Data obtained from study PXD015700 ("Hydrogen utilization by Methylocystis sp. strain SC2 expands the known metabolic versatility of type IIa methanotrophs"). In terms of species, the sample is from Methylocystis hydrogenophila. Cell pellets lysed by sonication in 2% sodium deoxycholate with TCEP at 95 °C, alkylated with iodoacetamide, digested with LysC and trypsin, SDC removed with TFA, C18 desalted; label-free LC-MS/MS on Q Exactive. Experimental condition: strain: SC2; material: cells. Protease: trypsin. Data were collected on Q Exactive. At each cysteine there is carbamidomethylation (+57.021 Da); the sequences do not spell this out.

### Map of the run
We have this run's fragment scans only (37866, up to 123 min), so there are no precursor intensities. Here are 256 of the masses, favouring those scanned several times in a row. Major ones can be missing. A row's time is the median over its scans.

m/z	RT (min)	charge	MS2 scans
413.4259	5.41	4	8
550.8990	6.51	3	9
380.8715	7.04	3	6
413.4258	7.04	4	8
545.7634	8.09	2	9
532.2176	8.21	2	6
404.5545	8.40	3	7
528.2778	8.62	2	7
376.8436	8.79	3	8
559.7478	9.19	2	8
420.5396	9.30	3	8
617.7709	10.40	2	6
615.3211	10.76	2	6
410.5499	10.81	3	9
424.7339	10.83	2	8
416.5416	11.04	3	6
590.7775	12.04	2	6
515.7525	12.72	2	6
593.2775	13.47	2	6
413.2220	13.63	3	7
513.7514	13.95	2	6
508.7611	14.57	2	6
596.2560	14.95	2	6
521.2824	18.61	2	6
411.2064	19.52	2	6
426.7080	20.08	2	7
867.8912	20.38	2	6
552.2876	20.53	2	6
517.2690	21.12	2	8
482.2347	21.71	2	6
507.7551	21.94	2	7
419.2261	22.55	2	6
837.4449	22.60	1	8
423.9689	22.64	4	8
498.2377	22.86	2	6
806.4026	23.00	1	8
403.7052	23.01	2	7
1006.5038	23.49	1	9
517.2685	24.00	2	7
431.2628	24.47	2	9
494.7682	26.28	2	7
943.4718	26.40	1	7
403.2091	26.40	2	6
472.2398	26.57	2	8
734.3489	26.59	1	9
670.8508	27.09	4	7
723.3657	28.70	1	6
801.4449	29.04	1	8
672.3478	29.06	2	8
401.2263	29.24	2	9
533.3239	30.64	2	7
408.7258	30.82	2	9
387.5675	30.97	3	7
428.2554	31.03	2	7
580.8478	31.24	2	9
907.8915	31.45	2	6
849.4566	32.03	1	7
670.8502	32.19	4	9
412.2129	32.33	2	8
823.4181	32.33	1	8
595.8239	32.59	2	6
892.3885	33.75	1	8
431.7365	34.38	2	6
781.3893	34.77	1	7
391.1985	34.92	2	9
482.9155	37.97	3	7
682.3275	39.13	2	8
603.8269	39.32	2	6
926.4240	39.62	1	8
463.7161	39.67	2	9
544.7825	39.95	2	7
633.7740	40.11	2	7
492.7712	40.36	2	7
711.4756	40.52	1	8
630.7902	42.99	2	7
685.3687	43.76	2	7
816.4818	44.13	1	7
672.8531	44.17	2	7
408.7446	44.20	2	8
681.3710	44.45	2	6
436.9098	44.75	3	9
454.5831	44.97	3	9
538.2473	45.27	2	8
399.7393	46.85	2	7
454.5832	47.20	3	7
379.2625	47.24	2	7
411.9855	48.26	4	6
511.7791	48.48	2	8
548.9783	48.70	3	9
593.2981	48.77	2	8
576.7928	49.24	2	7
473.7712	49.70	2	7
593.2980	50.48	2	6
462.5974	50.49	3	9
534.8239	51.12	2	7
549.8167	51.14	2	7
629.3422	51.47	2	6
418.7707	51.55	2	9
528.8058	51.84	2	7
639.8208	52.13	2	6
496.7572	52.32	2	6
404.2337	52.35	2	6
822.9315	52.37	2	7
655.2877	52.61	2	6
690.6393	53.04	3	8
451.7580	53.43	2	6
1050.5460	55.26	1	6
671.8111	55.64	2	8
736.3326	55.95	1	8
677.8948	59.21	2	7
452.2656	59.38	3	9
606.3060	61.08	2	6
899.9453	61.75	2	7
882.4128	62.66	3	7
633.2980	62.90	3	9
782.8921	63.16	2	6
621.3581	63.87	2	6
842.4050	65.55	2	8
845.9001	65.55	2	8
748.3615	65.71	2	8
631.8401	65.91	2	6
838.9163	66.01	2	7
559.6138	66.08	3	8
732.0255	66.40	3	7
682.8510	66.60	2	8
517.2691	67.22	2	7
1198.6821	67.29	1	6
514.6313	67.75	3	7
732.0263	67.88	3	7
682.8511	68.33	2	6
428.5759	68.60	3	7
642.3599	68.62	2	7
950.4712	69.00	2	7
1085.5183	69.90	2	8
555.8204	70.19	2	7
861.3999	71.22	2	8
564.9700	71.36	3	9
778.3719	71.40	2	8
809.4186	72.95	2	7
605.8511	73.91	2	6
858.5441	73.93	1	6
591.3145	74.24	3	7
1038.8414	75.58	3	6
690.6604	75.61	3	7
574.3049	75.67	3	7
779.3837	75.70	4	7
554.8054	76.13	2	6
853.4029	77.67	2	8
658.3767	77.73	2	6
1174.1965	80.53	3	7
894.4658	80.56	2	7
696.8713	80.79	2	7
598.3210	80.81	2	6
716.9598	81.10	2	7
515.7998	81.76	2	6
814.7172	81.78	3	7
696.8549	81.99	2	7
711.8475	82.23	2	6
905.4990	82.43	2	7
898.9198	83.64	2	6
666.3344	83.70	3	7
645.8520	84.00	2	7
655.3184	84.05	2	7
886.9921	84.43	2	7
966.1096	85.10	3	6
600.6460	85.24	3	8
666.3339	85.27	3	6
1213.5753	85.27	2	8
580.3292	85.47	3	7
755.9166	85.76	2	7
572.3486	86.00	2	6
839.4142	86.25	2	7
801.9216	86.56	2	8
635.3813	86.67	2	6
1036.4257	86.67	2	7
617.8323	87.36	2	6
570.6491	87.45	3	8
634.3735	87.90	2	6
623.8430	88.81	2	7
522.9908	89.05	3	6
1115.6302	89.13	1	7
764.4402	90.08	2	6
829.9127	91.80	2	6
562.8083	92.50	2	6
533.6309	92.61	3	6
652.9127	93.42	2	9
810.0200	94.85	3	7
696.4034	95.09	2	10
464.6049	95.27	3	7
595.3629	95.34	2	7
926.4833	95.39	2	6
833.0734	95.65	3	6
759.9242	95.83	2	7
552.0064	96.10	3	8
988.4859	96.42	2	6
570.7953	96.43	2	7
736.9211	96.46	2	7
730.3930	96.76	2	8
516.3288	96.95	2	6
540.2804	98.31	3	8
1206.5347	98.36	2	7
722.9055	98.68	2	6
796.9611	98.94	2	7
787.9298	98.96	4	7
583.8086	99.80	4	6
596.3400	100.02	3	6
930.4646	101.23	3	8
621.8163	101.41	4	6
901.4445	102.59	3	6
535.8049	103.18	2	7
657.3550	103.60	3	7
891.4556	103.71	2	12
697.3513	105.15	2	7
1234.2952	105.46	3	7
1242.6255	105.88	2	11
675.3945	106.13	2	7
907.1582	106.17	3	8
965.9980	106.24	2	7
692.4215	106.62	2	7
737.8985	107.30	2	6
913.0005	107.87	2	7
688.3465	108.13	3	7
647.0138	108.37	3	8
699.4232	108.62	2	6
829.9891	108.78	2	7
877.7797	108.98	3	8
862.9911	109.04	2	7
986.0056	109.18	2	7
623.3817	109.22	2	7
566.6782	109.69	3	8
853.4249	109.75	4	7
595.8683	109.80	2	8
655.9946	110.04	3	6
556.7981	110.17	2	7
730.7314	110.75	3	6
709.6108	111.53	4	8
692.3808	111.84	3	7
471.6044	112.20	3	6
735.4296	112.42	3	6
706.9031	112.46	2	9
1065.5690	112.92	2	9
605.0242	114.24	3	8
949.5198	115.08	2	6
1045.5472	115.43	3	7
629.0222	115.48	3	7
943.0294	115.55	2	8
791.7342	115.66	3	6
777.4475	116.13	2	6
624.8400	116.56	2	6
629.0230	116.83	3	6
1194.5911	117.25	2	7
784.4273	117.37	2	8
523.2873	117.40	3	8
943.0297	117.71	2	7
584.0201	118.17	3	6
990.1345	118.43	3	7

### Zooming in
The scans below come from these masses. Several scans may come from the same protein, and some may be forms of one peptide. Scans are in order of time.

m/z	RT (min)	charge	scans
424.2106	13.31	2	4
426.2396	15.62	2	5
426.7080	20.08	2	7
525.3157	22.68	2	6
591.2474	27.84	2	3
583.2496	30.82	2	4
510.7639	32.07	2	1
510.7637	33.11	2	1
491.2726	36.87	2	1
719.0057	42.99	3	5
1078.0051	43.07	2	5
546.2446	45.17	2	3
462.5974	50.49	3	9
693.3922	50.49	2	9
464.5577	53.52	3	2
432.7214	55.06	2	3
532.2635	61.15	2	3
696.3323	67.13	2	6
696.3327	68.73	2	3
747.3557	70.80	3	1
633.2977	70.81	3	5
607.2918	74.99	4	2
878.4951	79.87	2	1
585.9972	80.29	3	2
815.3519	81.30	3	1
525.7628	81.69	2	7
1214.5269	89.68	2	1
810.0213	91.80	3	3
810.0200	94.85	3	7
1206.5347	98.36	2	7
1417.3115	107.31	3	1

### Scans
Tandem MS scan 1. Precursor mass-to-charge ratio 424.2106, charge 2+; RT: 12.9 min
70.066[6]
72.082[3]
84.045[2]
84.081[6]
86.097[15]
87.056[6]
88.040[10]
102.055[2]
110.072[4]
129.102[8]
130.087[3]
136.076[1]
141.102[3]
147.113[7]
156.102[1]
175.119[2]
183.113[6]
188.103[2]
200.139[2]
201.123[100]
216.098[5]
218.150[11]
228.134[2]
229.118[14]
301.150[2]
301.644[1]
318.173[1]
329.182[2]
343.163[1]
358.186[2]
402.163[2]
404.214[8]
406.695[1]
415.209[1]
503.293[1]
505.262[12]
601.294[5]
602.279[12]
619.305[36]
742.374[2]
Assigned peaks: y1 +K at 147.113, y2 +A at 218.150, y4 +GE at 404.214, y5 +T at 505.262, y6 +N at 619.305, b2 +DL at 229.118, b3 +N at 343.163, y1-H2O at 129.102, y1-NH3 at 130.087, y2-H2O at 200.139, y3-H2O at 329.182, y6-H2O at 601.294, y6-NH3 at 602.279, y6-H2O++ at 301.150, y6-NH3++ at 301.644, y7-NH3++ at 358.186, a1 at 88.040, a2 at 201.123, precursor-H2O++ at 415.209, NT-CO internal at 188.103, NT internal at 216.098, LN internal at 228.134, NTGE internal at 402.163, Imm-E-H2O at 84.045, Imm-K-NH3 at 84.081, Imm-L/I at 86.097, Imm-N at 87.056, Imm-E at 102.055
Proposed peptide: DLNTGEAK 0.99
From: PQQ-dependent dehydrogenase, methanol/ethanol family (EHO51_16425, A0A3G8M8T1, Methylocystis rosea)

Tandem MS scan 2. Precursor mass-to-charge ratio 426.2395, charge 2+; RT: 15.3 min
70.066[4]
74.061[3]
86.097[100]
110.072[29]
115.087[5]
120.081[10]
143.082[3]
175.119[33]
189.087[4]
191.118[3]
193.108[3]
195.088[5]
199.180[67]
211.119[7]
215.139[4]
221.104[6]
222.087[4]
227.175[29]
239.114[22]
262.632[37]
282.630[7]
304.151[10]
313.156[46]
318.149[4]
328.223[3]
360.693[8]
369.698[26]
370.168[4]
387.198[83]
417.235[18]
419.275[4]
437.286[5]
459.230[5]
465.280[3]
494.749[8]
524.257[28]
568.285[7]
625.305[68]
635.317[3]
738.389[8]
Assigned peaks: y1 +R at 175.119, y3 +PD at 387.198, y4 +H at 524.257, y4++ at 262.632, y5 +T at 625.305, y5++ at 313.156, y6 +L at 738.389, y6++ at 369.698, b2 +LL at 227.175, b3 +T at 328.223, b4 +H at 465.280, y3-NH3 at 370.168, y5-H2O++ at 304.151, y6-H2O++ at 360.693, a2 at 199.180, a4 at 437.286, precursor-H2O++ at 417.235, TH-CO internal at 211.119, LT internal at 215.139, TH-H2O internal at 221.104, TH internal at 239.114, Imm-P at 70.066, Imm-T at 74.061, Imm-L/I at 86.097, Imm-H at 110.072
Proposed peptide: LLTHPDR 0.99
From: PQQ-dependent dehydrogenase, methanol/ethanol family (EHO51_16425, A0A3G8M8T1, Methylocystis rosea)

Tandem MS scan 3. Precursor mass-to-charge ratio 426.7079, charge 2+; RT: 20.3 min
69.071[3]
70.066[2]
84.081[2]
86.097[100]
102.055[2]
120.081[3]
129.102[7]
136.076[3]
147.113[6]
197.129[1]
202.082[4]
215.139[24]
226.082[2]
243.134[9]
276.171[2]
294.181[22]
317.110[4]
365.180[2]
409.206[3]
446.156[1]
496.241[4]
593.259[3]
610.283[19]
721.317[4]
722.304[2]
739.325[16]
Assigned peaks: y1 +K at 147.113, y2 +F at 294.181, y3 +D at 409.206, y4 +S at 496.241, y5 +N at 610.283, y6 +E at 739.325, b2 +IE at 243.134, y1-H2O at 129.102, y2-H2O at 276.171, y5-NH3 at 593.259, y6-H2O at 721.317, y6-NH3 at 722.304, a2 at 215.139, NS internal at 202.082, NSD internal at 317.110, Imm-K-NH3 at 84.081, Imm-L/I at 86.097, Imm-E at 102.055, Imm-F at 120.081
Proposed peptide: IENSDFK 0.99
From: PQQ-dependent dehydrogenase, methanol/ethanol family (EHO51_16425, A0A3G8M8T1, Methylocystis rosea)

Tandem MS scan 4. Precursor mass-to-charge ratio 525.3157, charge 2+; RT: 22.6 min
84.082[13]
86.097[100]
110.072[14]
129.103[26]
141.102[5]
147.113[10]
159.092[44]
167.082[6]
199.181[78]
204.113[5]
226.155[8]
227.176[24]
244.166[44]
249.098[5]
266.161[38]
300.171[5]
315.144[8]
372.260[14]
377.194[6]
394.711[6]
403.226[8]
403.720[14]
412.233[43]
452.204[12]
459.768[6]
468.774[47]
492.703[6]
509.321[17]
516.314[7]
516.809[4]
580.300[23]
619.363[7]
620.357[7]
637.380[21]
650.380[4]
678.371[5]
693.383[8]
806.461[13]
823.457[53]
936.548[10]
Assigned peaks: y1 +K at 147.113, y2 +P at 244.166, y3 +K at 372.260, y4 +H at 509.321, y5 +Q at 637.380, y6 +W at 823.457, y6++ at 412.233, y7 +L at 936.548, y7++ at 468.774, b2 +IL at 227.176, b5 +WQH at 678.371, b6 +K at 806.461, y1-H2O at 129.103, y2-H2O at 226.155, y5-NH3 at 620.357, y6-NH3++ at 403.720, a2 at 199.181, a5 at 650.380, precursor-H2O++ at 516.314, precursor-NH3++ at 516.809, HK internal at 266.161, LW internal at 300.171, WQ internal at 315.144, WQH internal at 452.204, WQHK internal at 580.300, Imm-K-NH3 at 84.082, Imm-L/I at 86.097, Imm-H at 110.072, Imm-W at 159.092
Proposed peptide: ILWQHKPK 0.99
From: PQQ-dependent dehydrogenase, methanol/ethanol family (EHO51_16425, A0A3G8M8T1, Methylocystis rosea)

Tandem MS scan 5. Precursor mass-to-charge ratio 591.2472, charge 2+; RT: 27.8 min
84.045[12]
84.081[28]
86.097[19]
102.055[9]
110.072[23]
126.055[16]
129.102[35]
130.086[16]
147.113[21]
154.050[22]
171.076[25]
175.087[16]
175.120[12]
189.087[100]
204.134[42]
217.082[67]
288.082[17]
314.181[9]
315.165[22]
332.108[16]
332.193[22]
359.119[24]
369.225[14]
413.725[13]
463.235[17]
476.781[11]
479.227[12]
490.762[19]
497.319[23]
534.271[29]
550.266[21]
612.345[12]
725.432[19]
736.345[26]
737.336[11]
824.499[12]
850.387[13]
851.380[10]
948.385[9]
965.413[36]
Assigned peaks: y1 +K at 147.113, y2 +G at 204.134, y3 +Q at 332.193, y4 +M[Oxidation] at 479.227, y5 +A at 550.266, y6 +W at 736.345, y7 +N at 850.387, y8 +D at 965.413, b2 +SE at 217.082, b3 +D at 332.108, y1-H2O at 129.102, y1-NH3 at 130.086, y3-H2O at 314.181, y3-NH3 at 315.165, y8-NH3 at 948.385, a2 at 189.087, EDN internal at 359.119, Imm-E-H2O at 84.045, Imm-K-NH3 at 84.081, Imm-E at 102.055
Proposed peptide: SEDNWAM[Oxidation]QGK 0.98
From: PQQ-dependent dehydrogenase, methanol/ethanol family (EHO51_16425, A0A3G8M8T1, Methylocystis rosea)

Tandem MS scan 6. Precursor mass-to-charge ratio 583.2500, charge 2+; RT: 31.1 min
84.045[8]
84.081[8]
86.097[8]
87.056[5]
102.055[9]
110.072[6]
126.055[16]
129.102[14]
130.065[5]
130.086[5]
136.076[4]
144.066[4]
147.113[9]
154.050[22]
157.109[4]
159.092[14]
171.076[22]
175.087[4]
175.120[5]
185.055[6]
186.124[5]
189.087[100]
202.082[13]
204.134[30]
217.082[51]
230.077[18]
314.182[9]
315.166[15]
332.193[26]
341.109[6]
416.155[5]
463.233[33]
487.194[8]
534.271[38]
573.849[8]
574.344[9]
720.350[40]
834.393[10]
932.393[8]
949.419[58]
Compared with scan 5, this peptide measures about 15.99 Da lighter. Shared peaks include scan 5's b2, y1, y2 and y3. Shifted by that mass: that scan's y4 to 463.233, y5 to 534.271, y6 to 720.350, y7 to 834.393, y8 to 949.419.
Assigned peaks: y1 +K at 147.113, y2 +G at 204.134, y3 +Q at 332.193, y4 +M at 463.233, y5 +A at 534.271, y6 +W at 720.350, y7 +N at 834.393, y8 +D at 949.419, b2 +SE at 217.082, y1-H2O at 129.102, y1-NH3 at 130.086, y2-H2O at 186.124, y3-H2O at 314.182, y3-NH3 at 315.166, y8-NH3 at 932.393, a2 at 189.087, DN-CO internal at 202.082, DN internal at 230.077, DNW internal at 416.155, DNWA internal at 487.194, Imm-E-H2O at 84.045, Imm-K-NH3 at 84.081, Imm-N at 87.056, Imm-E at 102.055, Imm-W at 159.092
Proposed peptide: SEDNWAMQGK 0.99
From: PQQ-dependent dehydrogenase, methanol/ethanol family (EHO51_16425, A0A3G8M8T1, Methylocystis rosea)

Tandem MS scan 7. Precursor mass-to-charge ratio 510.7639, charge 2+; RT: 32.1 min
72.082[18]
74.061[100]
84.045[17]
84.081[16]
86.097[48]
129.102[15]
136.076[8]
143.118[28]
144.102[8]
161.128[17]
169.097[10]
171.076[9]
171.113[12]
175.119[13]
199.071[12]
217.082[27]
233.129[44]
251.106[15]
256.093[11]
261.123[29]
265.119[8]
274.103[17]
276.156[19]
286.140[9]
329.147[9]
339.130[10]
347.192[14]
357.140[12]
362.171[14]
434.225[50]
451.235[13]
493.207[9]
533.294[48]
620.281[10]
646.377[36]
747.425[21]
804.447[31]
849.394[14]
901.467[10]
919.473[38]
Assigned peaks: -
Proposed peptide: not identified

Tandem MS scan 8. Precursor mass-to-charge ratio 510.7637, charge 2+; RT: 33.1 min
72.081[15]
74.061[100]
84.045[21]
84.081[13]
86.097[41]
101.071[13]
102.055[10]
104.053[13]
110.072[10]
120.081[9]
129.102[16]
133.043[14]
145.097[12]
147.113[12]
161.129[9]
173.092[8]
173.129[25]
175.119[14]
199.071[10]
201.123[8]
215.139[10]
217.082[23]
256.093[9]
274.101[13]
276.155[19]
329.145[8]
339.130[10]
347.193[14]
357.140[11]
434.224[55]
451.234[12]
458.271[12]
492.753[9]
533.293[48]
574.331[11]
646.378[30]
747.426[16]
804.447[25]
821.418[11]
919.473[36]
Assigned peaks: -
Proposed peptide: unassigned

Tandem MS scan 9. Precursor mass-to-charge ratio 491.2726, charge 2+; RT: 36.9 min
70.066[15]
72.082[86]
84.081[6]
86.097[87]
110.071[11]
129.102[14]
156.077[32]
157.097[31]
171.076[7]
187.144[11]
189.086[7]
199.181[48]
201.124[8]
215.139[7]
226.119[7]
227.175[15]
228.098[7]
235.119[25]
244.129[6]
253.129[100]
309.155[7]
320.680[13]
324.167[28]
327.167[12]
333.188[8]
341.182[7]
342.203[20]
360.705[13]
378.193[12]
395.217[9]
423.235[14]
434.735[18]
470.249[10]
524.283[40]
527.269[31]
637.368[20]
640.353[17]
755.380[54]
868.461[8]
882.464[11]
Assigned peaks: y1 +H at 156.077, y2 +P at 253.129, y3 +A at 324.167, y4 +V at 423.235, y5 +T at 524.283, y6 +L at 637.368, y9 +GST at 882.464, b2 +VG at 157.097, b3 +S at 244.129, y2-H2O at 235.119, y7-H2O++ at 360.705, b3-H2O at 226.119, b4-H2O at 327.167, a2 at 129.102, ST-H2O internal at 171.076, TL-CO internal at 187.144, ST internal at 189.086, TV internal at 201.124, TL internal at 215.139, Imm-P at 70.066, Imm-V at 72.082, Imm-L/I at 86.097, Imm-H at 110.071
Proposed peptide: VGSTLTVAPH 0.99
From: PQQ-dependent dehydrogenase, methanol/ethanol family (EHO51_16425, A0A3G8M8T1, Methylocystis rosea)

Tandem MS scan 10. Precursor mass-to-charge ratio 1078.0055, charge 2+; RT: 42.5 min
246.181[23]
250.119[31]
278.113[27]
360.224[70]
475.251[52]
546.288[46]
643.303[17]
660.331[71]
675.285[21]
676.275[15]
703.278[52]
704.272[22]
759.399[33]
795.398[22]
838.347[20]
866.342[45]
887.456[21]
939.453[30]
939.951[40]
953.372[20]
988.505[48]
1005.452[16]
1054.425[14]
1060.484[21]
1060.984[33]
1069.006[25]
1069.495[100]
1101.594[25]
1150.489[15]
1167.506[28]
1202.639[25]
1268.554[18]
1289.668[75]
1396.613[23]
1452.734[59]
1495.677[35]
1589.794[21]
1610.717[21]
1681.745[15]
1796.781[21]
Assigned peaks: y2 +VK at 246.181, y3 +N at 360.224, y4 +D at 475.251, y5 +A at 546.288, y6 +N at 660.331, y7 +V at 759.399, y8 +Q at 887.456, y9 +T at 988.505, y10 +L at 1101.594, y11 +T at 1202.639, y12 +S at 1289.668, y13 +Y at 1452.734, y14 +H at 1589.794, y14++ at 795.398, y17++ +SSN at 939.453, b2 +NY at 278.113, b6 at 703.278, b7 +Y at 866.342, b8 +S at 953.372, b9 +T at 1054.425, b10 +L at 1167.506, b11 +T at 1268.554, b12 +Q at 1396.613, b13 +V at 1495.677, y6-NH3 at 643.303, b10-NH3 at 1150.489, a2 at 250.119, a6 at 675.285, a7 at 838.347, precursor-H2O++ at 1069.006, precursor-NH3++ at 1069.495, y17++ iso1 at 939.951
Proposed peptide: NYSSNHYSTLTQVNADNVK 0.99
From: PQQ-dependent dehydrogenase, methanol/ethanol family (EHO51_16425, A0A3G8M8T1, Methylocystis rosea)

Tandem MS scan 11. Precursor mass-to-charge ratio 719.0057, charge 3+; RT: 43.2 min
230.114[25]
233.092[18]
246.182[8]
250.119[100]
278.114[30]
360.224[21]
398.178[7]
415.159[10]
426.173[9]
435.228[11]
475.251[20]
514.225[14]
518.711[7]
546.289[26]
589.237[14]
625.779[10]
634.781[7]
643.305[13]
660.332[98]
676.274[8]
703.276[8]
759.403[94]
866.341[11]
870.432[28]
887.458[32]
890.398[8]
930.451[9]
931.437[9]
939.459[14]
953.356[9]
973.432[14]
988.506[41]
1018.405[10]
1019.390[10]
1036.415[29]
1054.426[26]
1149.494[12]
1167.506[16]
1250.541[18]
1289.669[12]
Same neutral mass as scan 10, in a different charge state. Shared peaks include scan 10's y4, y5, y6, y7, y8, y9, y12 and y17++.
Assigned peaks: y2 +VK at 246.182, y3 +N at 360.224, y4 +D at 475.251, y5 +A at 546.289, y6 +N at 660.332, y7 +V at 759.403, y8 +Q at 887.458, y9 +T at 988.506, y12 +STL at 1289.669, y17++ at 939.459, b2 +NY at 278.114, b6 at 703.276, b7 +Y at 866.341, b9 +ST at 1054.426, b10 +L at 1167.506, b11++ +T at 634.781, y6-NH3 at 643.305, y8-NH3 at 870.432, y8-H2O++ at 435.228, y17-H2O++ at 930.451, b9-H2O at 1036.415, b9-H2O++ at 518.711, b10-H2O at 1149.494, b11-H2O at 1250.541, b11-H2O++ at 625.779, a2 at 250.119, TQ internal at 230.114, NADN internal at 415.159, SSNH internal at 426.173
Proposed peptide: NYSSNHYSTLTQVNADNVK 0.99
From: PQQ-dependent dehydrogenase, methanol/ethanol family (EHO51_16425, A0A3G8M8T1, Methylocystis rosea)

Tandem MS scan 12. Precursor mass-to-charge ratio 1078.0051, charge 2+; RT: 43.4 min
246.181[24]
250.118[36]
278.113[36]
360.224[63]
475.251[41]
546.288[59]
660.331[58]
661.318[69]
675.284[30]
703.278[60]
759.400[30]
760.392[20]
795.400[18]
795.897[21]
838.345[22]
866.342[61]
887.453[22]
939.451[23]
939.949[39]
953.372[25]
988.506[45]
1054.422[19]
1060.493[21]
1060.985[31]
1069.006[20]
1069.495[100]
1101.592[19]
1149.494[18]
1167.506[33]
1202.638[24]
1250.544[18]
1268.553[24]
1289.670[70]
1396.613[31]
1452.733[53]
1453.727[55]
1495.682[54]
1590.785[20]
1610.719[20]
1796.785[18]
The same neutral mass as scan 11, at another charge and at about the same time. Shared peaks include that scan's y4, y5, y6, y7, y8, y9, y12 and y17++.
Assigned peaks: y2 +VK at 246.181, y3 +N at 360.224, y4 +D at 475.251, y5 +A at 546.288, y6 +N at 660.331, y7 +V at 759.400, y8 +Q at 887.453, y9 +T at 988.506, y10 +L at 1101.592, y11 +T at 1202.638, y12 +S at 1289.670, y13 +Y at 1452.733, y14++ +H at 795.400, y17++ +SSN at 939.451, b2 +NY at 278.113, b6 at 703.278, b7 +Y at 866.342, b8 +S at 953.372, b9 +T at 1054.422, b10 +L at 1167.506, b11 +T at 1268.553, b12 +Q at 1396.613, b13 +V at 1495.682, b10-H2O at 1149.494, b11-H2O at 1250.544, a2 at 250.118, a6 at 675.284, a7 at 838.345, precursor-H2O++ at 1069.006, precursor-NH3++ at 1069.495, y14++ iso1 at 795.897, y17++ iso1 at 939.949, y13 iso1 at 1453.727
Proposed peptide: NYSSNHYSTLTQVNADNVK 0.99
From: PQQ-dependent dehydrogenase, methanol/ethanol family (EHO51_16425, A0A3G8M8T1, Methylocystis rosea)

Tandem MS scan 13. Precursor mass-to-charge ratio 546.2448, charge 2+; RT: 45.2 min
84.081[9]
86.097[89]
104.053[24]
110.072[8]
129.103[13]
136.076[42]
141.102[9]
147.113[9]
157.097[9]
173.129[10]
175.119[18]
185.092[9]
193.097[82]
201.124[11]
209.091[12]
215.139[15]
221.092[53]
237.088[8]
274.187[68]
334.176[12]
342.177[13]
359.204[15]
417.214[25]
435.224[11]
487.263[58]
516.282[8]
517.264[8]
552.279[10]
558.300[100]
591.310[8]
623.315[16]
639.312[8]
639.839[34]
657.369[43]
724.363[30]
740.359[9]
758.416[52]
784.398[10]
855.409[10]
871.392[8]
Assigned peaks: y1 +R at 175.119, y2 +V at 274.187, y4 +YD at 552.279, y5 +A at 623.315, y6 +T at 724.363, y7 +M[Oxidation] at 871.392, b2 +GY at 221.092, a2 at 193.097, Imm-M at 104.053, Imm-Y at 136.076
Proposed peptide: GYM[Oxidation]TAYDVR 0.99
From: PQQ-dependent dehydrogenase, methanol/ethanol family (EHO51_16425, A0A3G8M8T1, Methylocystis rosea)

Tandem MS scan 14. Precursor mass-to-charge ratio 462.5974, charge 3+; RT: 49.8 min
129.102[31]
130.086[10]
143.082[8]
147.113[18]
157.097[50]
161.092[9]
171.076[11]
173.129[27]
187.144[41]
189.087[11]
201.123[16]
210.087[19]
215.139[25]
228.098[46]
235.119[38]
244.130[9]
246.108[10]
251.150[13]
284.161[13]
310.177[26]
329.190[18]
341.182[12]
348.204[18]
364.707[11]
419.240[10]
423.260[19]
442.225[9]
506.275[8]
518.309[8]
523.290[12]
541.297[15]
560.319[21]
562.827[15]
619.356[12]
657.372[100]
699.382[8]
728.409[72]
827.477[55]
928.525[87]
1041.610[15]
Compared with scan 9, the neutral mass is about 404.24 Da heavier. Recurring here: scan 9's b2 and b3. Moved by the same mass: scan 9's y1 to 560.319 (y4 here), y2 to 657.372 (y5 here), y3 to 728.409 (y6 here), y4 to 827.477 (y7 here), y5 to 928.525 (y8 here).
Assigned peaks: y1 +K at 147.113, y2 +Y at 310.177, y3 +I at 423.260, y4 +H at 560.319, y5 +P at 657.372, y5++ at 329.190, y6 +A at 728.409, y6++ at 364.707, y7 +V at 827.477, y8 +T at 928.525, y9 +L at 1041.610, b2 +VG at 157.097, b3 +S at 244.130, y1-NH3 at 130.086, y10-H2O++ at 562.827, b6-H2O at 541.297, a2 at 129.102, ST-CO internal at 161.092, ST-H2O internal at 171.076, TV-CO internal at 173.129, TL-CO internal at 187.144, ST internal at 189.087, TV internal at 201.123, TL internal at 215.139, GST-H2O internal at 228.098, PH internal at 235.119, GST internal at 246.108, HI internal at 251.150, PHI internal at 348.204, APHI internal at 419.240
Proposed peptide: VGSTLTVAPHIYK 0.99
From: PQQ-dependent dehydrogenase, methanol/ethanol family (EHO51_16425, A0A3G8M8T1, Methylocystis rosea)

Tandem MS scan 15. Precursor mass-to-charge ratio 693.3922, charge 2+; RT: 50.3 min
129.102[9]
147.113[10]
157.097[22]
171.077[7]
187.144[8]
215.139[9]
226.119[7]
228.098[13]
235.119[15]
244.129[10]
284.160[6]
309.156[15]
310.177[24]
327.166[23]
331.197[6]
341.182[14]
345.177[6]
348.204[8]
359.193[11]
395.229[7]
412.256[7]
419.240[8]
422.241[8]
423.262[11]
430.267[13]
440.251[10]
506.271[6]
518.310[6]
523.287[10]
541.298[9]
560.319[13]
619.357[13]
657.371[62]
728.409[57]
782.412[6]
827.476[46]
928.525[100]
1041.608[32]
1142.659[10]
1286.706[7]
Same neutral mass as scan 14, in a different charge state. Shared peaks include that scan's y2, y3, y4, y5, y6, y7, y8 and y9.
Assigned peaks: y1 +K at 147.113, y2 +Y at 310.177, y3 +I at 423.262, y4 +H at 560.319, y5 +P at 657.371, y6 +A at 728.409, y7 +V at 827.476, y8 +T at 928.525, y9 +L at 1041.608, y10 +T at 1142.659, y12 +GS at 1286.706, b2 +VG at 157.097, b3 +S at 244.129, b4 +T at 345.177, b3-H2O at 226.119, b4-H2O at 327.166, b5-H2O at 440.251, b6-H2O at 541.298, a2 at 129.102, TL-CO internal at 187.144, TL internal at 215.139, PH internal at 235.119, PHI internal at 348.204, GSTL internal at 359.193, APHI internal at 419.240
Proposed peptide: VGSTLTVAPHIYK 0.99
From: PQQ-dependent dehydrogenase, methanol/ethanol family (EHO51_16425, A0A3G8M8T1, Methylocystis rosea)

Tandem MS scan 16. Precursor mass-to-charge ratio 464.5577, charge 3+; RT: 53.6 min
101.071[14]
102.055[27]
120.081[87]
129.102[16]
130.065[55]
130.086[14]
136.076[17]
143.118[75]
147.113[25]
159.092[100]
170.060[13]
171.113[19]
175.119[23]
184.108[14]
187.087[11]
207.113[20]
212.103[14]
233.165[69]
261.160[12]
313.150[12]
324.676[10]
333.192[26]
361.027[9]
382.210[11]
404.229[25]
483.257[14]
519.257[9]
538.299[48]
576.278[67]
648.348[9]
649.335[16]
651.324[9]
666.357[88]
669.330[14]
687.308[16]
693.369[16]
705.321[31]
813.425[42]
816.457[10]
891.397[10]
Assigned peaks: y1 +K at 147.113, y2 +W at 333.192, y3 +A at 404.229, y4 +D at 519.257, y5 +G at 576.278, y6 +E at 705.321, y7 +W at 891.397, b2 +GL at 171.113, y1-H2O at 129.102, y1-NH3 at 130.086, y6-H2O at 687.308, b5-H2O at 382.210, b6-H2O at 483.257, b7-H2O at 669.330, a2 at 143.118, Imm-E at 102.055, Imm-W at 159.092
Proposed peptide: GLGTATWEGDAWK 0.99
From: PQQ-dependent dehydrogenase, methanol/ethanol family (EHO51_16425, A0A3G8M8T1, Methylocystis rosea)

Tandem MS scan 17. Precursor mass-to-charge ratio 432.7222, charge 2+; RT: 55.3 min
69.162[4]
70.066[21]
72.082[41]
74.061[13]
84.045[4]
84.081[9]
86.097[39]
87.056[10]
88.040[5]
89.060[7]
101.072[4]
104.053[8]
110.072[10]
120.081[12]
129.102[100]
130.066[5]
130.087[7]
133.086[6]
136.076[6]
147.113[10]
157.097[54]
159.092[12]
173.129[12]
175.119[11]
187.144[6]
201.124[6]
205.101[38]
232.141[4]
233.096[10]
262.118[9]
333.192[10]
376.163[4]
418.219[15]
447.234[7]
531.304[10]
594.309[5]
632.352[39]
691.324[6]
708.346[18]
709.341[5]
Assigned peaks: y1 +R at 175.119, y2 +G at 232.141, y3 +W at 418.219, y4 +I at 531.304, y5 +T at 632.352, b2 +TM at 233.096, a1 at 74.061, a2 at 205.101, Imm-L/I at 86.097, Imm-M at 104.053, Imm-W at 159.092
Proposed peptide: TMTIWGR 0.99
From: PQQ-dependent dehydrogenase, methanol/ethanol family (EHO51_16425, A0A3G8M8T1, Methylocystis rosea)

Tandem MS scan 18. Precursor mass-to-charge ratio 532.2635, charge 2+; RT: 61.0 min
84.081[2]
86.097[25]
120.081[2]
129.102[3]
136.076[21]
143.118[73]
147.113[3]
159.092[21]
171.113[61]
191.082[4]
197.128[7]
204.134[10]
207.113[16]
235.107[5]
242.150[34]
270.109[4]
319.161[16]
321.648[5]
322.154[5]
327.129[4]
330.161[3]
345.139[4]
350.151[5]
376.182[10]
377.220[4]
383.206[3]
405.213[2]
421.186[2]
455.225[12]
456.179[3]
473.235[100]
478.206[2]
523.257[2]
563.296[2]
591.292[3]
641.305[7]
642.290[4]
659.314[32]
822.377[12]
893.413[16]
Assigned peaks: y1 +K at 147.113, y2 +G at 204.134, y3 +D at 319.161, y4 +G at 376.182, y5 +P at 473.235, y6 +W at 659.314, y6++ at 330.161, y7 +Y at 822.377, y8 +A at 893.413, b2 +GL at 171.113, b3 +A at 242.150, b4 +Y at 405.213, b5 +W at 591.292, y1-H2O at 129.102, y5-H2O at 455.225, y6-H2O at 641.305, y6-NH3 at 642.290, y6-NH3++ at 321.648, a2 at 143.118, a4 at 377.220, a5 at 563.296, precursor-H2O++ at 523.257, AY-CO internal at 207.113, AY internal at 235.107, PGD internal at 270.109, YW-CO internal at 322.154, PGDG internal at 327.129, YW internal at 350.151, AYW internal at 421.186, Imm-K-NH3 at 84.081, Imm-L/I at 86.097, Imm-Y at 136.076, Imm-W at 159.092
Proposed peptide: GLAYWPGDGK 0.99
From: PQQ-dependent dehydrogenase, methanol/ethanol family (EHO51_16425, A0A3G8M8T1, Methylocystis rosea)

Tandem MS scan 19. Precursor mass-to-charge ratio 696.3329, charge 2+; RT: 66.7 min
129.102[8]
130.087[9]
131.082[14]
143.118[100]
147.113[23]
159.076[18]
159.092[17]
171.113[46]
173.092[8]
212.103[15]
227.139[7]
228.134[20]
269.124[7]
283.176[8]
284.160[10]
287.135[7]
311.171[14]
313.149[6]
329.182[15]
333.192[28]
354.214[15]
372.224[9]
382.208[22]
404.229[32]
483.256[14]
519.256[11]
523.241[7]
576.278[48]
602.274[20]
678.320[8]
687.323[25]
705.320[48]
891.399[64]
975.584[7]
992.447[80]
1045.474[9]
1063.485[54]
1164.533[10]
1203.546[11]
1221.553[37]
The same neutral mass as scan 16, at another charge, but 13 min later. Recurring here: scan 16's b2, y1, y2, y3, y4, y5, y6 and y7.
Assigned peaks: y1 +K at 147.113, y2 +W at 333.192, y3 +A at 404.229, y4 +D at 519.256, y5 +G at 576.278, y6 +E at 705.320, y7 +W at 891.399, y8 +T at 992.447, y9 +A at 1063.485, y10 +T at 1164.533, y11 +G at 1221.553, b2 +GL at 171.113, b3 +G at 228.134, b4 +T at 329.182, y1-H2O at 129.102, y1-NH3 at 130.087, y9-H2O at 1045.474, y9-H2O++ at 523.241, y11-H2O at 1203.546, y11-H2O++ at 602.274, b4-H2O at 311.171, b5-H2O at 382.208, b6-H2O at 483.256, a2 at 143.118, precursor-H2O++ at 687.323, GT-CO internal at 131.082, GT internal at 159.076, TA internal at 173.092, Imm-W at 159.092
Proposed peptide: GLGTATWEGDAWK 0.99
From: PQQ-dependent dehydrogenase, methanol/ethanol family (EHO51_16425, A0A3G8M8T1, Methylocystis rosea)

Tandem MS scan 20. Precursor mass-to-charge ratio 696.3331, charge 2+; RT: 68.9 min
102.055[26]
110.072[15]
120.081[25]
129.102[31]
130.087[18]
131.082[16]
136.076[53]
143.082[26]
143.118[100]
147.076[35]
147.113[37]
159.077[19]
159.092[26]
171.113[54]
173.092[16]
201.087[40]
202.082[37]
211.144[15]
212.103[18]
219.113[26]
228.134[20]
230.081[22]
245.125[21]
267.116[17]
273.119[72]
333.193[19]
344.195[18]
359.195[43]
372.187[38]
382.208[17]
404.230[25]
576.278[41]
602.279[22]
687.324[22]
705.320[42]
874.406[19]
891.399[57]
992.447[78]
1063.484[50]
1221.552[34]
Same neutral mass as scan 16, at another charge, but 15 min later. The peaks in common include that scan's b2, y1, y2, y3, y5, y6 and y7.
Assigned peaks: y1 +K at 147.113, y2 +W at 333.193, y3 +A at 404.230, y5 +GD at 576.278, y6 +E at 705.320, y7 +W at 891.399, y8 +T at 992.447, y9 +A at 1063.484, y11 +GT at 1221.552, b2 +GL at 171.113, b3 +G at 228.134, y1-H2O at 129.102, y1-NH3 at 130.087, y11-H2O++ at 602.279, b5-H2O at 382.208, a2 at 143.118, precursor-H2O++ at 687.324, GT-CO internal at 131.082, GT internal at 159.077, TA internal at 173.092, Imm-E at 102.055, Imm-W at 159.092
Proposed peptide: GLGTATWEGDAWK 0.99
From: PQQ-dependent dehydrogenase, methanol/ethanol family (EHO51_16425, A0A3G8M8T1, Methylocystis rosea)

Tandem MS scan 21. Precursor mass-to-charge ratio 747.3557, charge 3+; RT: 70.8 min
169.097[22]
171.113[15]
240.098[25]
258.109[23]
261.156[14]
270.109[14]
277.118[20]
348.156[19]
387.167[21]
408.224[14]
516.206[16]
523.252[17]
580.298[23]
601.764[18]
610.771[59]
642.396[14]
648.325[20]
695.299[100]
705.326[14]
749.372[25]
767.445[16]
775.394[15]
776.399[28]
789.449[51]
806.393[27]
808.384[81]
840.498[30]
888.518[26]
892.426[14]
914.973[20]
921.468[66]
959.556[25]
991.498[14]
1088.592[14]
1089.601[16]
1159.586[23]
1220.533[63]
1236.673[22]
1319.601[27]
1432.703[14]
Assigned peaks: y2 +NK at 261.156, y3 +F at 408.224, y4 +D at 523.252, y6 +GD at 695.299, y6++ at 348.156, y7 +I at 808.384, y8 +L at 921.468, b5 at 648.325, b6 +T at 749.372, b7 +G at 806.393, b11 at 1220.533, b11++ at 610.771, b12 +V at 1319.601, b11-H2O++ at 601.764, IG internal at 171.113, GPD internal at 270.109
Proposed peptide: WRAYATGPDSDVLIGDDFNK 0.99
From: PQQ-dependent dehydrogenase, methanol/ethanol family (EHO51_16425, A0A3G8M8T1, Methylocystis rosea)

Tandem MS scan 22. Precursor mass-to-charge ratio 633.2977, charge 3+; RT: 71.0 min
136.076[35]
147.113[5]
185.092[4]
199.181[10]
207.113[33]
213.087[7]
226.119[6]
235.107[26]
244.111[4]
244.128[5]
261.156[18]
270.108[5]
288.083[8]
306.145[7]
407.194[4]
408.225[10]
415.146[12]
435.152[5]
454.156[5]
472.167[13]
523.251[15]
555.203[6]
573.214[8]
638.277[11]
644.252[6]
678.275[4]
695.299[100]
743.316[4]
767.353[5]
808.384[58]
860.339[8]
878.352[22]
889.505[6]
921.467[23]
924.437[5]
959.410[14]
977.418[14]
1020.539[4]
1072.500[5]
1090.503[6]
Against scan 21, this peptide measures about 342.17 Da lighter. Recurring here: scan 21's y2, y3, y4, y6, y7 and y8. Moved by the same mass: that scan's b5 to 306.145 (b3 here), b6 to 407.194 (b4 here), b11 to 878.352 (b9 here), b12 to 977.418 (b10 here).
Assigned peaks: y1 +K at 147.113, y2 +N at 261.156, y3 +F at 408.225, y4 +D at 523.251, y5 +D at 638.277, y6 +G at 695.299, y7 +I at 808.384, y8 +L at 921.467, y9 +V at 1020.539, b2 +AY at 235.107, b3 +A at 306.145, b4 +T at 407.194, b9 at 878.352, b10 +V at 977.418, b11 +L at 1090.503, y2-NH3 at 244.128, y6-NH3 at 678.275, b9-H2O at 860.339, b10-H2O at 959.410, b11-H2O at 1072.500, a2 at 207.113, PD-CO internal at 185.092, PD internal at 213.087, GPD internal at 270.108, GDD internal at 288.083, PDSD internal at 415.146, GDDF internal at 435.152, Imm-Y at 136.076
Proposed peptide: AYATGPDSDVLIGDDFNK 0.99
From: PQQ-dependent dehydrogenase, methanol/ethanol family (EHO51_16425, A0A3G8M8T1, Methylocystis rosea)

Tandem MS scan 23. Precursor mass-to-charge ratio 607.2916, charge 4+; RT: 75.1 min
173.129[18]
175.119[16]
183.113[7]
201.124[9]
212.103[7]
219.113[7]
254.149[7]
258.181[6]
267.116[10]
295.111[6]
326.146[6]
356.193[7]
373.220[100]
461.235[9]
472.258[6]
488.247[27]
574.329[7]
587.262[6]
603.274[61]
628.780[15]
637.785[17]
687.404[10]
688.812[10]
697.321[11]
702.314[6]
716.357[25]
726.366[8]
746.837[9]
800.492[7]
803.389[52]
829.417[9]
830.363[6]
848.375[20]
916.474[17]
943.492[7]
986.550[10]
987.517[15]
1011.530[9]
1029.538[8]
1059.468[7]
Assigned peaks: y1 +R at 175.119, y3 +PT at 373.220, y4 +D at 488.247, y7 +DLS at 803.389, y8 +L at 916.474, y9 +A at 987.517, b2 +MY at 295.111, y3-NH3 at 356.193, b7-H2O at 848.375, b9-H2O at 1059.468, b10-H2O++ at 587.262, b11-H2O++ at 637.785, b13-H2O++ at 746.837, a2 at 267.116, LS-CO internal at 173.129, LS-H2O internal at 183.113, LS internal at 201.124, PN internal at 212.103, FA internal at 219.113, HTS internal at 326.146
Proposed peptide: MYVHTSFPNNTFALDLSDPTR 0.90
From: a variant or close relative of PQQ-dependent dehydrogenase, methanol/ethanol family (EHO51_16425, A0A3G8M8T1, Methylocystis rosea)

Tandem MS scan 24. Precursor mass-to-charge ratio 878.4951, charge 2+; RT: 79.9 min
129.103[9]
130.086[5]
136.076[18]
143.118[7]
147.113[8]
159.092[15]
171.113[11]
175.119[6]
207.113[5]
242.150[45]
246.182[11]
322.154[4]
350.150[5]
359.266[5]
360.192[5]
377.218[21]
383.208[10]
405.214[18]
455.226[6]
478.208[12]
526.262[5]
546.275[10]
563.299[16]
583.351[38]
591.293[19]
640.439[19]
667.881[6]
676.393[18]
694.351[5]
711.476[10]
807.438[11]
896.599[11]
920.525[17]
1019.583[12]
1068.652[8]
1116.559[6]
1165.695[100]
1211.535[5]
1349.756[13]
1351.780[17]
Against scan 18, this peptide measures about 692.46 Da heavier. Recurring here: scan 18's b2, b3, b4, b5 and y1. Shifted by that mass, divided by the ion's charge: that scan's y2 to 896.599 (y9 here), y4 to 1068.652 (y11 here), y5 to 1165.695 (y12 here), y6 to 1351.780 (y13 here), y6++ to 676.393 (y13++ here).
Assigned peaks: y1 +K at 147.113, y2 +V at 246.182, y3 +I at 359.266, y6 +PAL at 640.439, y7 +A at 711.476, y9 +GK at 896.599, y11 +GD at 1068.652, y12 +P at 1165.695, y12++ at 583.351, y13 +W at 1351.780, y13++ at 676.393, b2 +GL at 171.113, b3 +A at 242.150, b4 +Y at 405.214, b5 +W at 591.293, b11 at 1116.559, y1-H2O at 129.103, y1-NH3 at 130.086, y13-NH3++ at 667.881, a2 at 143.118, a4 at 377.218, a5 at 563.299, YW-CO internal at 322.154, YW internal at 350.150, PGDGK internal at 455.226, PGDGKA internal at 526.262, Imm-Y at 136.076, Imm-W at 159.092
Proposed peptide: GLAYWPGDGKAPALIVK 0.99
From: PQQ-dependent dehydrogenase, methanol/ethanol family (EHO51_16425, A0A3G8M8T1, Methylocystis rosea)

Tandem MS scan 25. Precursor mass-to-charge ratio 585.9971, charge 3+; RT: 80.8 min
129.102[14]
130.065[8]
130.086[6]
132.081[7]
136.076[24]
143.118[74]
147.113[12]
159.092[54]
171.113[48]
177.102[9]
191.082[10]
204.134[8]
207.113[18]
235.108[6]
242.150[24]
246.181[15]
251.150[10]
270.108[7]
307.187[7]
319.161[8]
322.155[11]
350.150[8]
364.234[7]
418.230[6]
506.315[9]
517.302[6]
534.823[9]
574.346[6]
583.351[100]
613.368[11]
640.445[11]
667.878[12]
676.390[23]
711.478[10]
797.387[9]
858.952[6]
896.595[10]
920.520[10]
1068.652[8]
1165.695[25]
The same neutral mass as scan 24, at another charge. The peaks in common include that scan's y1, y2, y6, y7, y9, y12, y12++ and y13++.
Assigned peaks: y1 +K at 147.113, y2 +V at 246.181, y6 at 640.445, y7 +A at 711.478, y9 +GK at 896.595, y10++ +D at 506.315, y11++ +G at 534.823, y12 +P at 1165.695, y12++ at 583.351, y13++ +W at 676.390, b2 +GL at 171.113, b3 +A at 242.150, y1-H2O at 129.102, y1-NH3 at 130.086, y12-H2O++ at 574.346, y13-NH3++ at 667.878, a2 at 143.118, AY-CO internal at 207.113, AY internal at 235.108, PGD internal at 270.108, YW-CO internal at 322.155, YW internal at 350.150, Imm-Y at 136.076, Imm-W at 159.092
Proposed peptide: GLAYWPGDGKAPALIVK 0.99
From: PQQ-dependent dehydrogenase, methanol/ethanol family (EHO51_16425, A0A3G8M8T1, Methylocystis rosea)

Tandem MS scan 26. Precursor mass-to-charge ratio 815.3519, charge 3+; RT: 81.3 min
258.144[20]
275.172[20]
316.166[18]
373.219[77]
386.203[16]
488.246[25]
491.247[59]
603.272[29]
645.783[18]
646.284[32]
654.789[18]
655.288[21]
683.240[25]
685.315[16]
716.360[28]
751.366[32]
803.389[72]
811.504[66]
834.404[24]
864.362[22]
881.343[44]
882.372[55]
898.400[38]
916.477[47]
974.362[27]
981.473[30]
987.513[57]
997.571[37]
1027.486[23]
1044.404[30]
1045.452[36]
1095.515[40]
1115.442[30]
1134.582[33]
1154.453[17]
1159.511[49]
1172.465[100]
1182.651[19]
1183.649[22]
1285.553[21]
Assigned peaks: y2 +QK at 275.172, y4 +SE at 491.247, y6 +M[Oxidation]L at 751.366, y7 +M[Oxidation] at 898.400, y9 +NF at 1159.511, b7 at 881.343, b8 +Y at 1044.404, b9 +A at 1115.442, b10 +G at 1172.465, b11 +I at 1285.553, y2-NH3 at 258.144, y3-H2O at 386.203, y7-CH4SO at 834.404, y8-CH4SO at 981.473, y9-CH4SO at 1095.515, b10-H2O at 1154.453
Proposed peptide: TPHDEWDYAGINFM[Oxidation]M[Oxidation]LSEQK 0.99
From: PQQ-dependent dehydrogenase, methanol/ethanol family (EHO51_16425, A0A3G8M8T1, Methylocystis rosea)
Likely also present: M[Oxidation]YVHTSFPNNTFALDLSDPTR/3 at m/z 814.72, with y3 at 373.219, y4 at 488.246, y7 at 803.389, y8 at 916.477, y9 at 987.513, y10 at 1134.582

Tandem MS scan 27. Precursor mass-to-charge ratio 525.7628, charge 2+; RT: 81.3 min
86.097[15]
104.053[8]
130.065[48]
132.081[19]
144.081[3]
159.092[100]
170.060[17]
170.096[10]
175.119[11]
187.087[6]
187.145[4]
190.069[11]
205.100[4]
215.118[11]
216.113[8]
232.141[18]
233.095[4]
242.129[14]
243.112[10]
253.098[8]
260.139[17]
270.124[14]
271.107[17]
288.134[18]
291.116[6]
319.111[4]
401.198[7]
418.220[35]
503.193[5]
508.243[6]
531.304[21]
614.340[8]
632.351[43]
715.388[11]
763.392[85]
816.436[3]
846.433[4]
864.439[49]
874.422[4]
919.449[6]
Relative to scan 17, the neutral mass is about 186.08 Da heavier. The peaks in common include that scan's y1, y2, y3, y4 and y5.
Assigned peaks: y1 +R at 175.119, y2 +G at 232.141, y3 +W at 418.220, y4 +I at 531.304, y5 +T at 632.351, y6 +M at 763.392, y7 +T at 864.439, b2 +WT at 288.134, y5-H2O at 614.340, y7-H2O at 846.433, b2-H2O at 270.124, a2 at 260.139, TM-CO internal at 205.100, TM internal at 233.095, Imm-L/I at 86.097, Imm-M at 104.053, Imm-W at 159.092
Proposed peptide: WTMTIWGR 0.99
From: PQQ-dependent dehydrogenase, methanol/ethanol family (EHO51_16425, A0A3G8M8T1, Methylocystis rosea)

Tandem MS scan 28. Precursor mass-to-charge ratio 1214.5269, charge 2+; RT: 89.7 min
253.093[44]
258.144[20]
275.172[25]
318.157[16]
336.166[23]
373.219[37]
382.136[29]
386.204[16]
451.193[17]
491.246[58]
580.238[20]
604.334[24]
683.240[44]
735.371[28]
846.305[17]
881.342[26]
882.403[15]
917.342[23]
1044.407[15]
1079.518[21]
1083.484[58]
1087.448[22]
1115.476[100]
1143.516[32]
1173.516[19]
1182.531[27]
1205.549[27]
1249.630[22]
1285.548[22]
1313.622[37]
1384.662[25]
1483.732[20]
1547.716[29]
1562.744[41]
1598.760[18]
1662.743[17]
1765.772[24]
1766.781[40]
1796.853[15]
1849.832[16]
Relative to scan 26, the neutral mass is about 15.99 Da lighter. Shared peaks include that scan's b7, b8, b11, y2 and y4. Shifted by that mass: that scan's y6 to 735.371, y7 to 882.403, y9 to 1143.516.
Assigned peaks: y2 +QK at 275.172, y4 +SE at 491.246, y5 +L at 604.334, y6 +M at 735.371, y7 +M[Oxidation] at 882.403, y9 +NF at 1143.516, y11 +GI at 1313.622, y12 +A at 1384.662, y13 +Y at 1547.716, y14 +D at 1662.743, y18++ at 1115.476, b3 +TPH at 336.166, b4 +D at 451.193, b5 +E at 580.238, b7 +WD at 881.342, b8 +Y at 1044.407, b11 +AGI at 1285.548, y2-NH3 at 258.144, y3-H2O at 386.204, y9-CH4SO at 1079.518, y11-CH4SO at 1249.630, y13-CH4SO at 1483.732, y14-CH4SO at 1598.760, y18-CH4SO++ at 1083.484, b3-H2O at 318.157, precursor-CH4SO++ at 1182.531, HD internal at 253.093, HDE internal at 382.136
Proposed peptide: TPHDEWDYAGINFM[Oxidation]MLSEQK 0.95
From: PQQ-dependent dehydrogenase, methanol/ethanol family (EHO51_16425, A0A3G8M8T1, Methylocystis rosea)

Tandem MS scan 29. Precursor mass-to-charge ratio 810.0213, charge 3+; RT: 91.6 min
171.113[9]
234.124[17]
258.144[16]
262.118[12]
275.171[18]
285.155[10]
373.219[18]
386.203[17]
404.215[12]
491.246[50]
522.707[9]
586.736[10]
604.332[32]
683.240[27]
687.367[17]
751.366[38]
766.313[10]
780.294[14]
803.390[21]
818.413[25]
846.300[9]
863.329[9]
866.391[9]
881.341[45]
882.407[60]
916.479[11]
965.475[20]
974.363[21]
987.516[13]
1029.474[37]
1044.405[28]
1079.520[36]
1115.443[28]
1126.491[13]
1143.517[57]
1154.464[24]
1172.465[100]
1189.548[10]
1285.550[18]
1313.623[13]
The same neutral mass as scan 28, in a different charge state, but 2 min later. A modification may sit on another residue here, which would move the fragments between the two sites. Shared peaks include scan 28's b8, b11, y2, y4, y5, y7, y9 and y11.
Assigned peaks: y2 +QK at 275.171, y3 +E at 404.215, y4 +S at 491.246, y5 +L at 604.332, y6 +M[Oxidation] at 751.366, y7 +M at 882.407, y8 +F at 1029.474, y9 +N at 1143.517, y11 +GI at 1313.623, b6 at 766.313, b7 +D at 881.341, b8 +Y at 1044.405, b8++ at 522.707, b9 +A at 1115.443, b10 +G at 1172.465, b10++ at 586.736, b11 +I at 1285.550, y2-NH3 at 258.144, y3-H2O at 386.203, y6-CH4SO at 687.367, y7-CH4SO at 818.413, y8-CH4SO at 965.475, y9-CH4SO at 1079.520, y9-NH3 at 1126.491, b7-H2O at 863.329, b10-H2O at 1154.464, a2 at 171.113, NF-CO internal at 234.124, NF internal at 262.118, GIN internal at 285.155, PHDEWD internal at 780.294
Proposed peptide: TPHDEWDYAGINFMM[Oxidation]LSEQK 0.98
From: PQQ-dependent dehydrogenase, methanol/ethanol family (EHO51_16425, A0A3G8M8T1, Methylocystis rosea)

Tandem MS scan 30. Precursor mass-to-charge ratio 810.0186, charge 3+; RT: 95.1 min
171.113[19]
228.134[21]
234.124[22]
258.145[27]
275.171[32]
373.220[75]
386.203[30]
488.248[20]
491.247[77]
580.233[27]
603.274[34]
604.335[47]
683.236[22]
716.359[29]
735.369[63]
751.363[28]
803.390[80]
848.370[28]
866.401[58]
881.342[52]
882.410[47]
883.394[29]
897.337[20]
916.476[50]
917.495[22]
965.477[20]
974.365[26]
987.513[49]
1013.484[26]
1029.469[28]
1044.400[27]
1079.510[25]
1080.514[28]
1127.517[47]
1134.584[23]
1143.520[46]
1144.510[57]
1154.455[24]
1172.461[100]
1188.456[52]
Same neutral mass as scan 28, at another charge, but 5 min later. Recurring here: scan 28's b7, b8, y2, y4, y5, y6, y7 and y9.
Assigned peaks: y2 +QK at 275.171, y4 +SE at 491.247, y5 +L at 604.335, y6 +M at 735.369, y7 +M[Oxidation] at 882.410, y8 +F at 1029.469, y9 +N at 1143.520, b5 at 580.233, b7 +WD at 881.342, b8 +Y at 1044.400, b10 +AG at 1172.461, y2-NH3 at 258.145, y3-H2O at 386.203, y8-CH4SO at 965.477, b10-H2O at 1154.455, a2 at 171.113, IN internal at 228.134
Proposed peptide: TPHDEWDYAGINFM[Oxidation]MLSEQK 0.60 or TPHDEWDYAGINFMM[Oxidation]LSEQK 0.30
From: PQQ-dependent dehydrogenase, methanol/ethanol family (EHO51_16425, A0A3G8M8T1, Methylocystis rosea)

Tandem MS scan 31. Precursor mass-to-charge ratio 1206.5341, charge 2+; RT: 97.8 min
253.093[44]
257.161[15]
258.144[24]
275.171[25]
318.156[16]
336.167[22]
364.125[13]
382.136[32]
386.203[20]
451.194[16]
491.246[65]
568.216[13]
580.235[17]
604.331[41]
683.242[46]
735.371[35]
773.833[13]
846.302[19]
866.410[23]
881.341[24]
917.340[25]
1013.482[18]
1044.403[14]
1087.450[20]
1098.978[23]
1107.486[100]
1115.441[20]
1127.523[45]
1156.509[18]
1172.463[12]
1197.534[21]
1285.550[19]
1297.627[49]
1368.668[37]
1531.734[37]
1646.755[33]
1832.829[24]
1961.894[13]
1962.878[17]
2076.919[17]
Compared with scan 28, this peptide measures about 15.99 Da lighter. The peaks in common include scan 28's b5, b7, b8, b11, y2, y4, y5 and y6. Shifted by that mass: scan 28's y7 to 866.410, y9 to 1127.523, y11 to 1297.627, y12 to 1368.668, y13 to 1531.734.
Assigned peaks: y2 +QK at 275.171, y4 +SE at 491.246, y5 +L at 604.331, y6 +M at 735.371, y7 +M at 866.410, y8 +F at 1013.482, y9 +N at 1127.523, y11 +GI at 1297.627, y12 +A at 1368.668, y13 +Y at 1531.734, y14 +D at 1646.755, y15 +W at 1832.829, y16 +E at 1961.894, y17 +D at 2076.919, y18++ +H at 1107.486, b3 +TPH at 336.167, b4 +D at 451.194, b5 +E at 580.235, b7 +WD at 881.341, b8 +Y at 1044.403, b9 +A at 1115.441, b10 +G at 1172.463, b11 +I at 1285.550, b13++ +NF at 773.833, y2-H2O at 257.161, y2-NH3 at 258.144, y3-H2O at 386.203, y18-NH3++ at 1098.978, b3-H2O at 318.156, a9 at 1087.450, precursor-H2O++ at 1197.534, HD internal at 253.093, HDE-H2O internal at 364.125, HDE internal at 382.136, HDEW internal at 568.216
Proposed peptide: TPHDEWDYAGINFMMLSEQK 0.99
From: PQQ-dependent dehydrogenase, methanol/ethanol family (EHO51_16425, A0A3G8M8T1, Methylocystis rosea)

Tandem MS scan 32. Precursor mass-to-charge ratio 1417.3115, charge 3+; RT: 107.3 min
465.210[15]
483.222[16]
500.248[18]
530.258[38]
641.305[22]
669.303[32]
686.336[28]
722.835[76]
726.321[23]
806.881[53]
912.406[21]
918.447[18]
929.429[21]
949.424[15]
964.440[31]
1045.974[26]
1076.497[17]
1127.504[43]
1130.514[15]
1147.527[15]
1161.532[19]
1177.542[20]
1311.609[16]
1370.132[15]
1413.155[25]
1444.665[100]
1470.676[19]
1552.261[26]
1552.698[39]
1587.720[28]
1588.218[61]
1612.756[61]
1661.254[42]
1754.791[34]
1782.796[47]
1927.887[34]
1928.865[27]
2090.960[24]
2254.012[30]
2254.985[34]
Assigned peaks: y5 at 530.258, y8 +TMR at 918.447, y10 +NE at 1161.532, y12 +PW at 1444.665, y12++ at 722.835, y14 +PA at 1612.756, y14++ at 806.881, y18 at 1927.887, y18++ at 964.440, y19++ +Y at 1045.974, y20 +Y at 2254.012, y20++ at 1127.504, y26++ at 1413.155, y27++ +D at 1470.676, y29++ +AY at 1587.720, y30++ +F at 1661.254, y32++ +GW at 1782.796, b6 at 500.248, b9 +WGW at 929.429, b10 +F at 1076.497, b11 +A at 1147.527, b6-NH3 at 483.222, b7-NH3 at 669.303, b8-NH3 at 726.321, b9-NH3 at 912.406, b11-NH3 at 1130.514, b36-H2O++ at 1928.865, y29++ iso1 at 1588.218
Proposed peptide: IGGGTNWGWFAYDSGTNLVYYGSGNPAPWNETMRPGDNK 0.90
From: PQQ-dependent dehydrogenase, methanol/ethanol family (EHO51_16425, A0A3G8M8T1, Methylocystis rosea)

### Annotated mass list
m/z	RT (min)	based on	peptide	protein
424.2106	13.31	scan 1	DLNTGEAK	PQQ-dependent dehydrogenase, methanol/ethanol family (A0A3G8M8T1)
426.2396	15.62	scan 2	LLTHPDR	PQQ-dependent dehydrogenase, methanol/ethanol family (A0A3G8M8T1)
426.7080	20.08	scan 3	IENSDFK	PQQ-dependent dehydrogenase, methanol/ethanol family (A0A3G8M8T1)
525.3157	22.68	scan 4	ILWQHKPK	PQQ-dependent dehydrogenase, methanol/ethanol family (A0A3G8M8T1)
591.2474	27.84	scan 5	SEDNWAM[Oxidation]QGK	PQQ-dependent dehydrogenase, methanol/ethanol family (A0A3G8M8T1)
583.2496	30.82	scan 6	SEDNWAMQGK	PQQ-dependent dehydrogenase, methanol/ethanol family (A0A3G8M8T1)
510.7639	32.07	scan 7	unknown	-
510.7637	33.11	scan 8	unknown	-
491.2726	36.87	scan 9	VGSTLTVAPH	PQQ-dependent dehydrogenase, methanol/ethanol family (A0A3G8M8T1)
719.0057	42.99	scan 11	NYSSNHYSTLTQVNADNVK	PQQ-dependent dehydrogenase, methanol/ethanol family (A0A3G8M8T1)
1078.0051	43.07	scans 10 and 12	NYSSNHYSTLTQVNADNVK	PQQ-dependent dehydrogenase, methanol/ethanol family (A0A3G8M8T1)
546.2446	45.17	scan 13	GYM[Oxidation]TAYDVR	PQQ-dependent dehydrogenase, methanol/ethanol family (A0A3G8M8T1)
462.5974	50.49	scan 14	VGSTLTVAPHIYK	PQQ-dependent dehydrogenase, methanol/ethanol family (A0A3G8M8T1)
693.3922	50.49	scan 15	VGSTLTVAPHIYK	PQQ-dependent dehydrogenase, methanol/ethanol family (A0A3G8M8T1)
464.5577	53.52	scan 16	GLGTATWEGDAWK	PQQ-dependent dehydrogenase, methanol/ethanol family (A0A3G8M8T1)
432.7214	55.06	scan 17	TMTIWGR	PQQ-dependent dehydrogenase, methanol/ethanol family (A0A3G8M8T1)
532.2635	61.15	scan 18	GLAYWPGDGK	PQQ-dependent dehydrogenase, methanol/ethanol family (A0A3G8M8T1)
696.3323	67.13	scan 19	GLGTATWEGDAWK	PQQ-dependent dehydrogenase, methanol/ethanol family (A0A3G8M8T1)
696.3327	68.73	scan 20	GLGTATWEGDAWK	PQQ-dependent dehydrogenase, methanol/ethanol family (A0A3G8M8T1)
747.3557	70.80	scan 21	WRAYATGPDSDVLIGDDFNK	PQQ-dependent dehydrogenase, methanol/ethanol family (A0A3G8M8T1)
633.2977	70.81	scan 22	AYATGPDSDVLIGDDFNK	PQQ-dependent dehydrogenase, methanol/ethanol family (A0A3G8M8T1)
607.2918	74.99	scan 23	MYVHTSFPNNTFALDLSDPTR	a variant or close relative of PQQ-dependent dehydrogenase, methanol/ethanol family (A0A3G8M8T1)
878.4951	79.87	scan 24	GLAYWPGDGKAPALIVK	PQQ-dependent dehydrogenase, methanol/ethanol family (A0A3G8M8T1)
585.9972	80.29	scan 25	GLAYWPGDGKAPALIVK	PQQ-dependent dehydrogenase, methanol/ethanol family (A0A3G8M8T1)
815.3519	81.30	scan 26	TPHDEWDYAGINFM[Oxidation]M[Oxidation]LSEQK	PQQ-dependent dehydrogenase, methanol/ethanol family (A0A3G8M8T1)
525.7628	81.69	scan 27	WTMTIWGR	PQQ-dependent dehydrogenase, methanol/ethanol family (A0A3G8M8T1)
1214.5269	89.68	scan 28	TPHDEWDYAGINFM[Oxidation]MLSEQK	PQQ-dependent dehydrogenase, methanol/ethanol family (A0A3G8M8T1)
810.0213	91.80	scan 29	TPHDEWDYAGINFMM[Oxidation]LSEQK	PQQ-dependent dehydrogenase, methanol/ethanol family (A0A3G8M8T1)
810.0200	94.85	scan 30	TPHDEWDYAGINFM[Oxidation]MLSEQK (site uncertain)	PQQ-dependent dehydrogenase, methanol/ethanol family (A0A3G8M8T1)
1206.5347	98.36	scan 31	TPHDEWDYAGINFMMLSEQK	PQQ-dependent dehydrogenase, methanol/ethanol family (A0A3G8M8T1)
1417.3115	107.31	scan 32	IGGGTNWGWFAYDSGTNLVYYGSGNPAPWNETMRPGDNK	PQQ-dependent dehydrogenase, methanol/ethanol family (A0A3G8M8T1)

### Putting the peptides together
- Scans 1, 2, 3, 4, 5, 6, 9, 10, 11, 12, 13, 14, 15, 16, 17, 18, 19, 20, 21, 22, 23, 24, 25, 26, 27, 28, 29, 30, 31 and 32: 19 peptides of PQQ-dependent dehydrogenase, methanol/ethanol family (EHO51_16425, A0A3G8M8T1, Methylocystis rosea) or of its close relatives.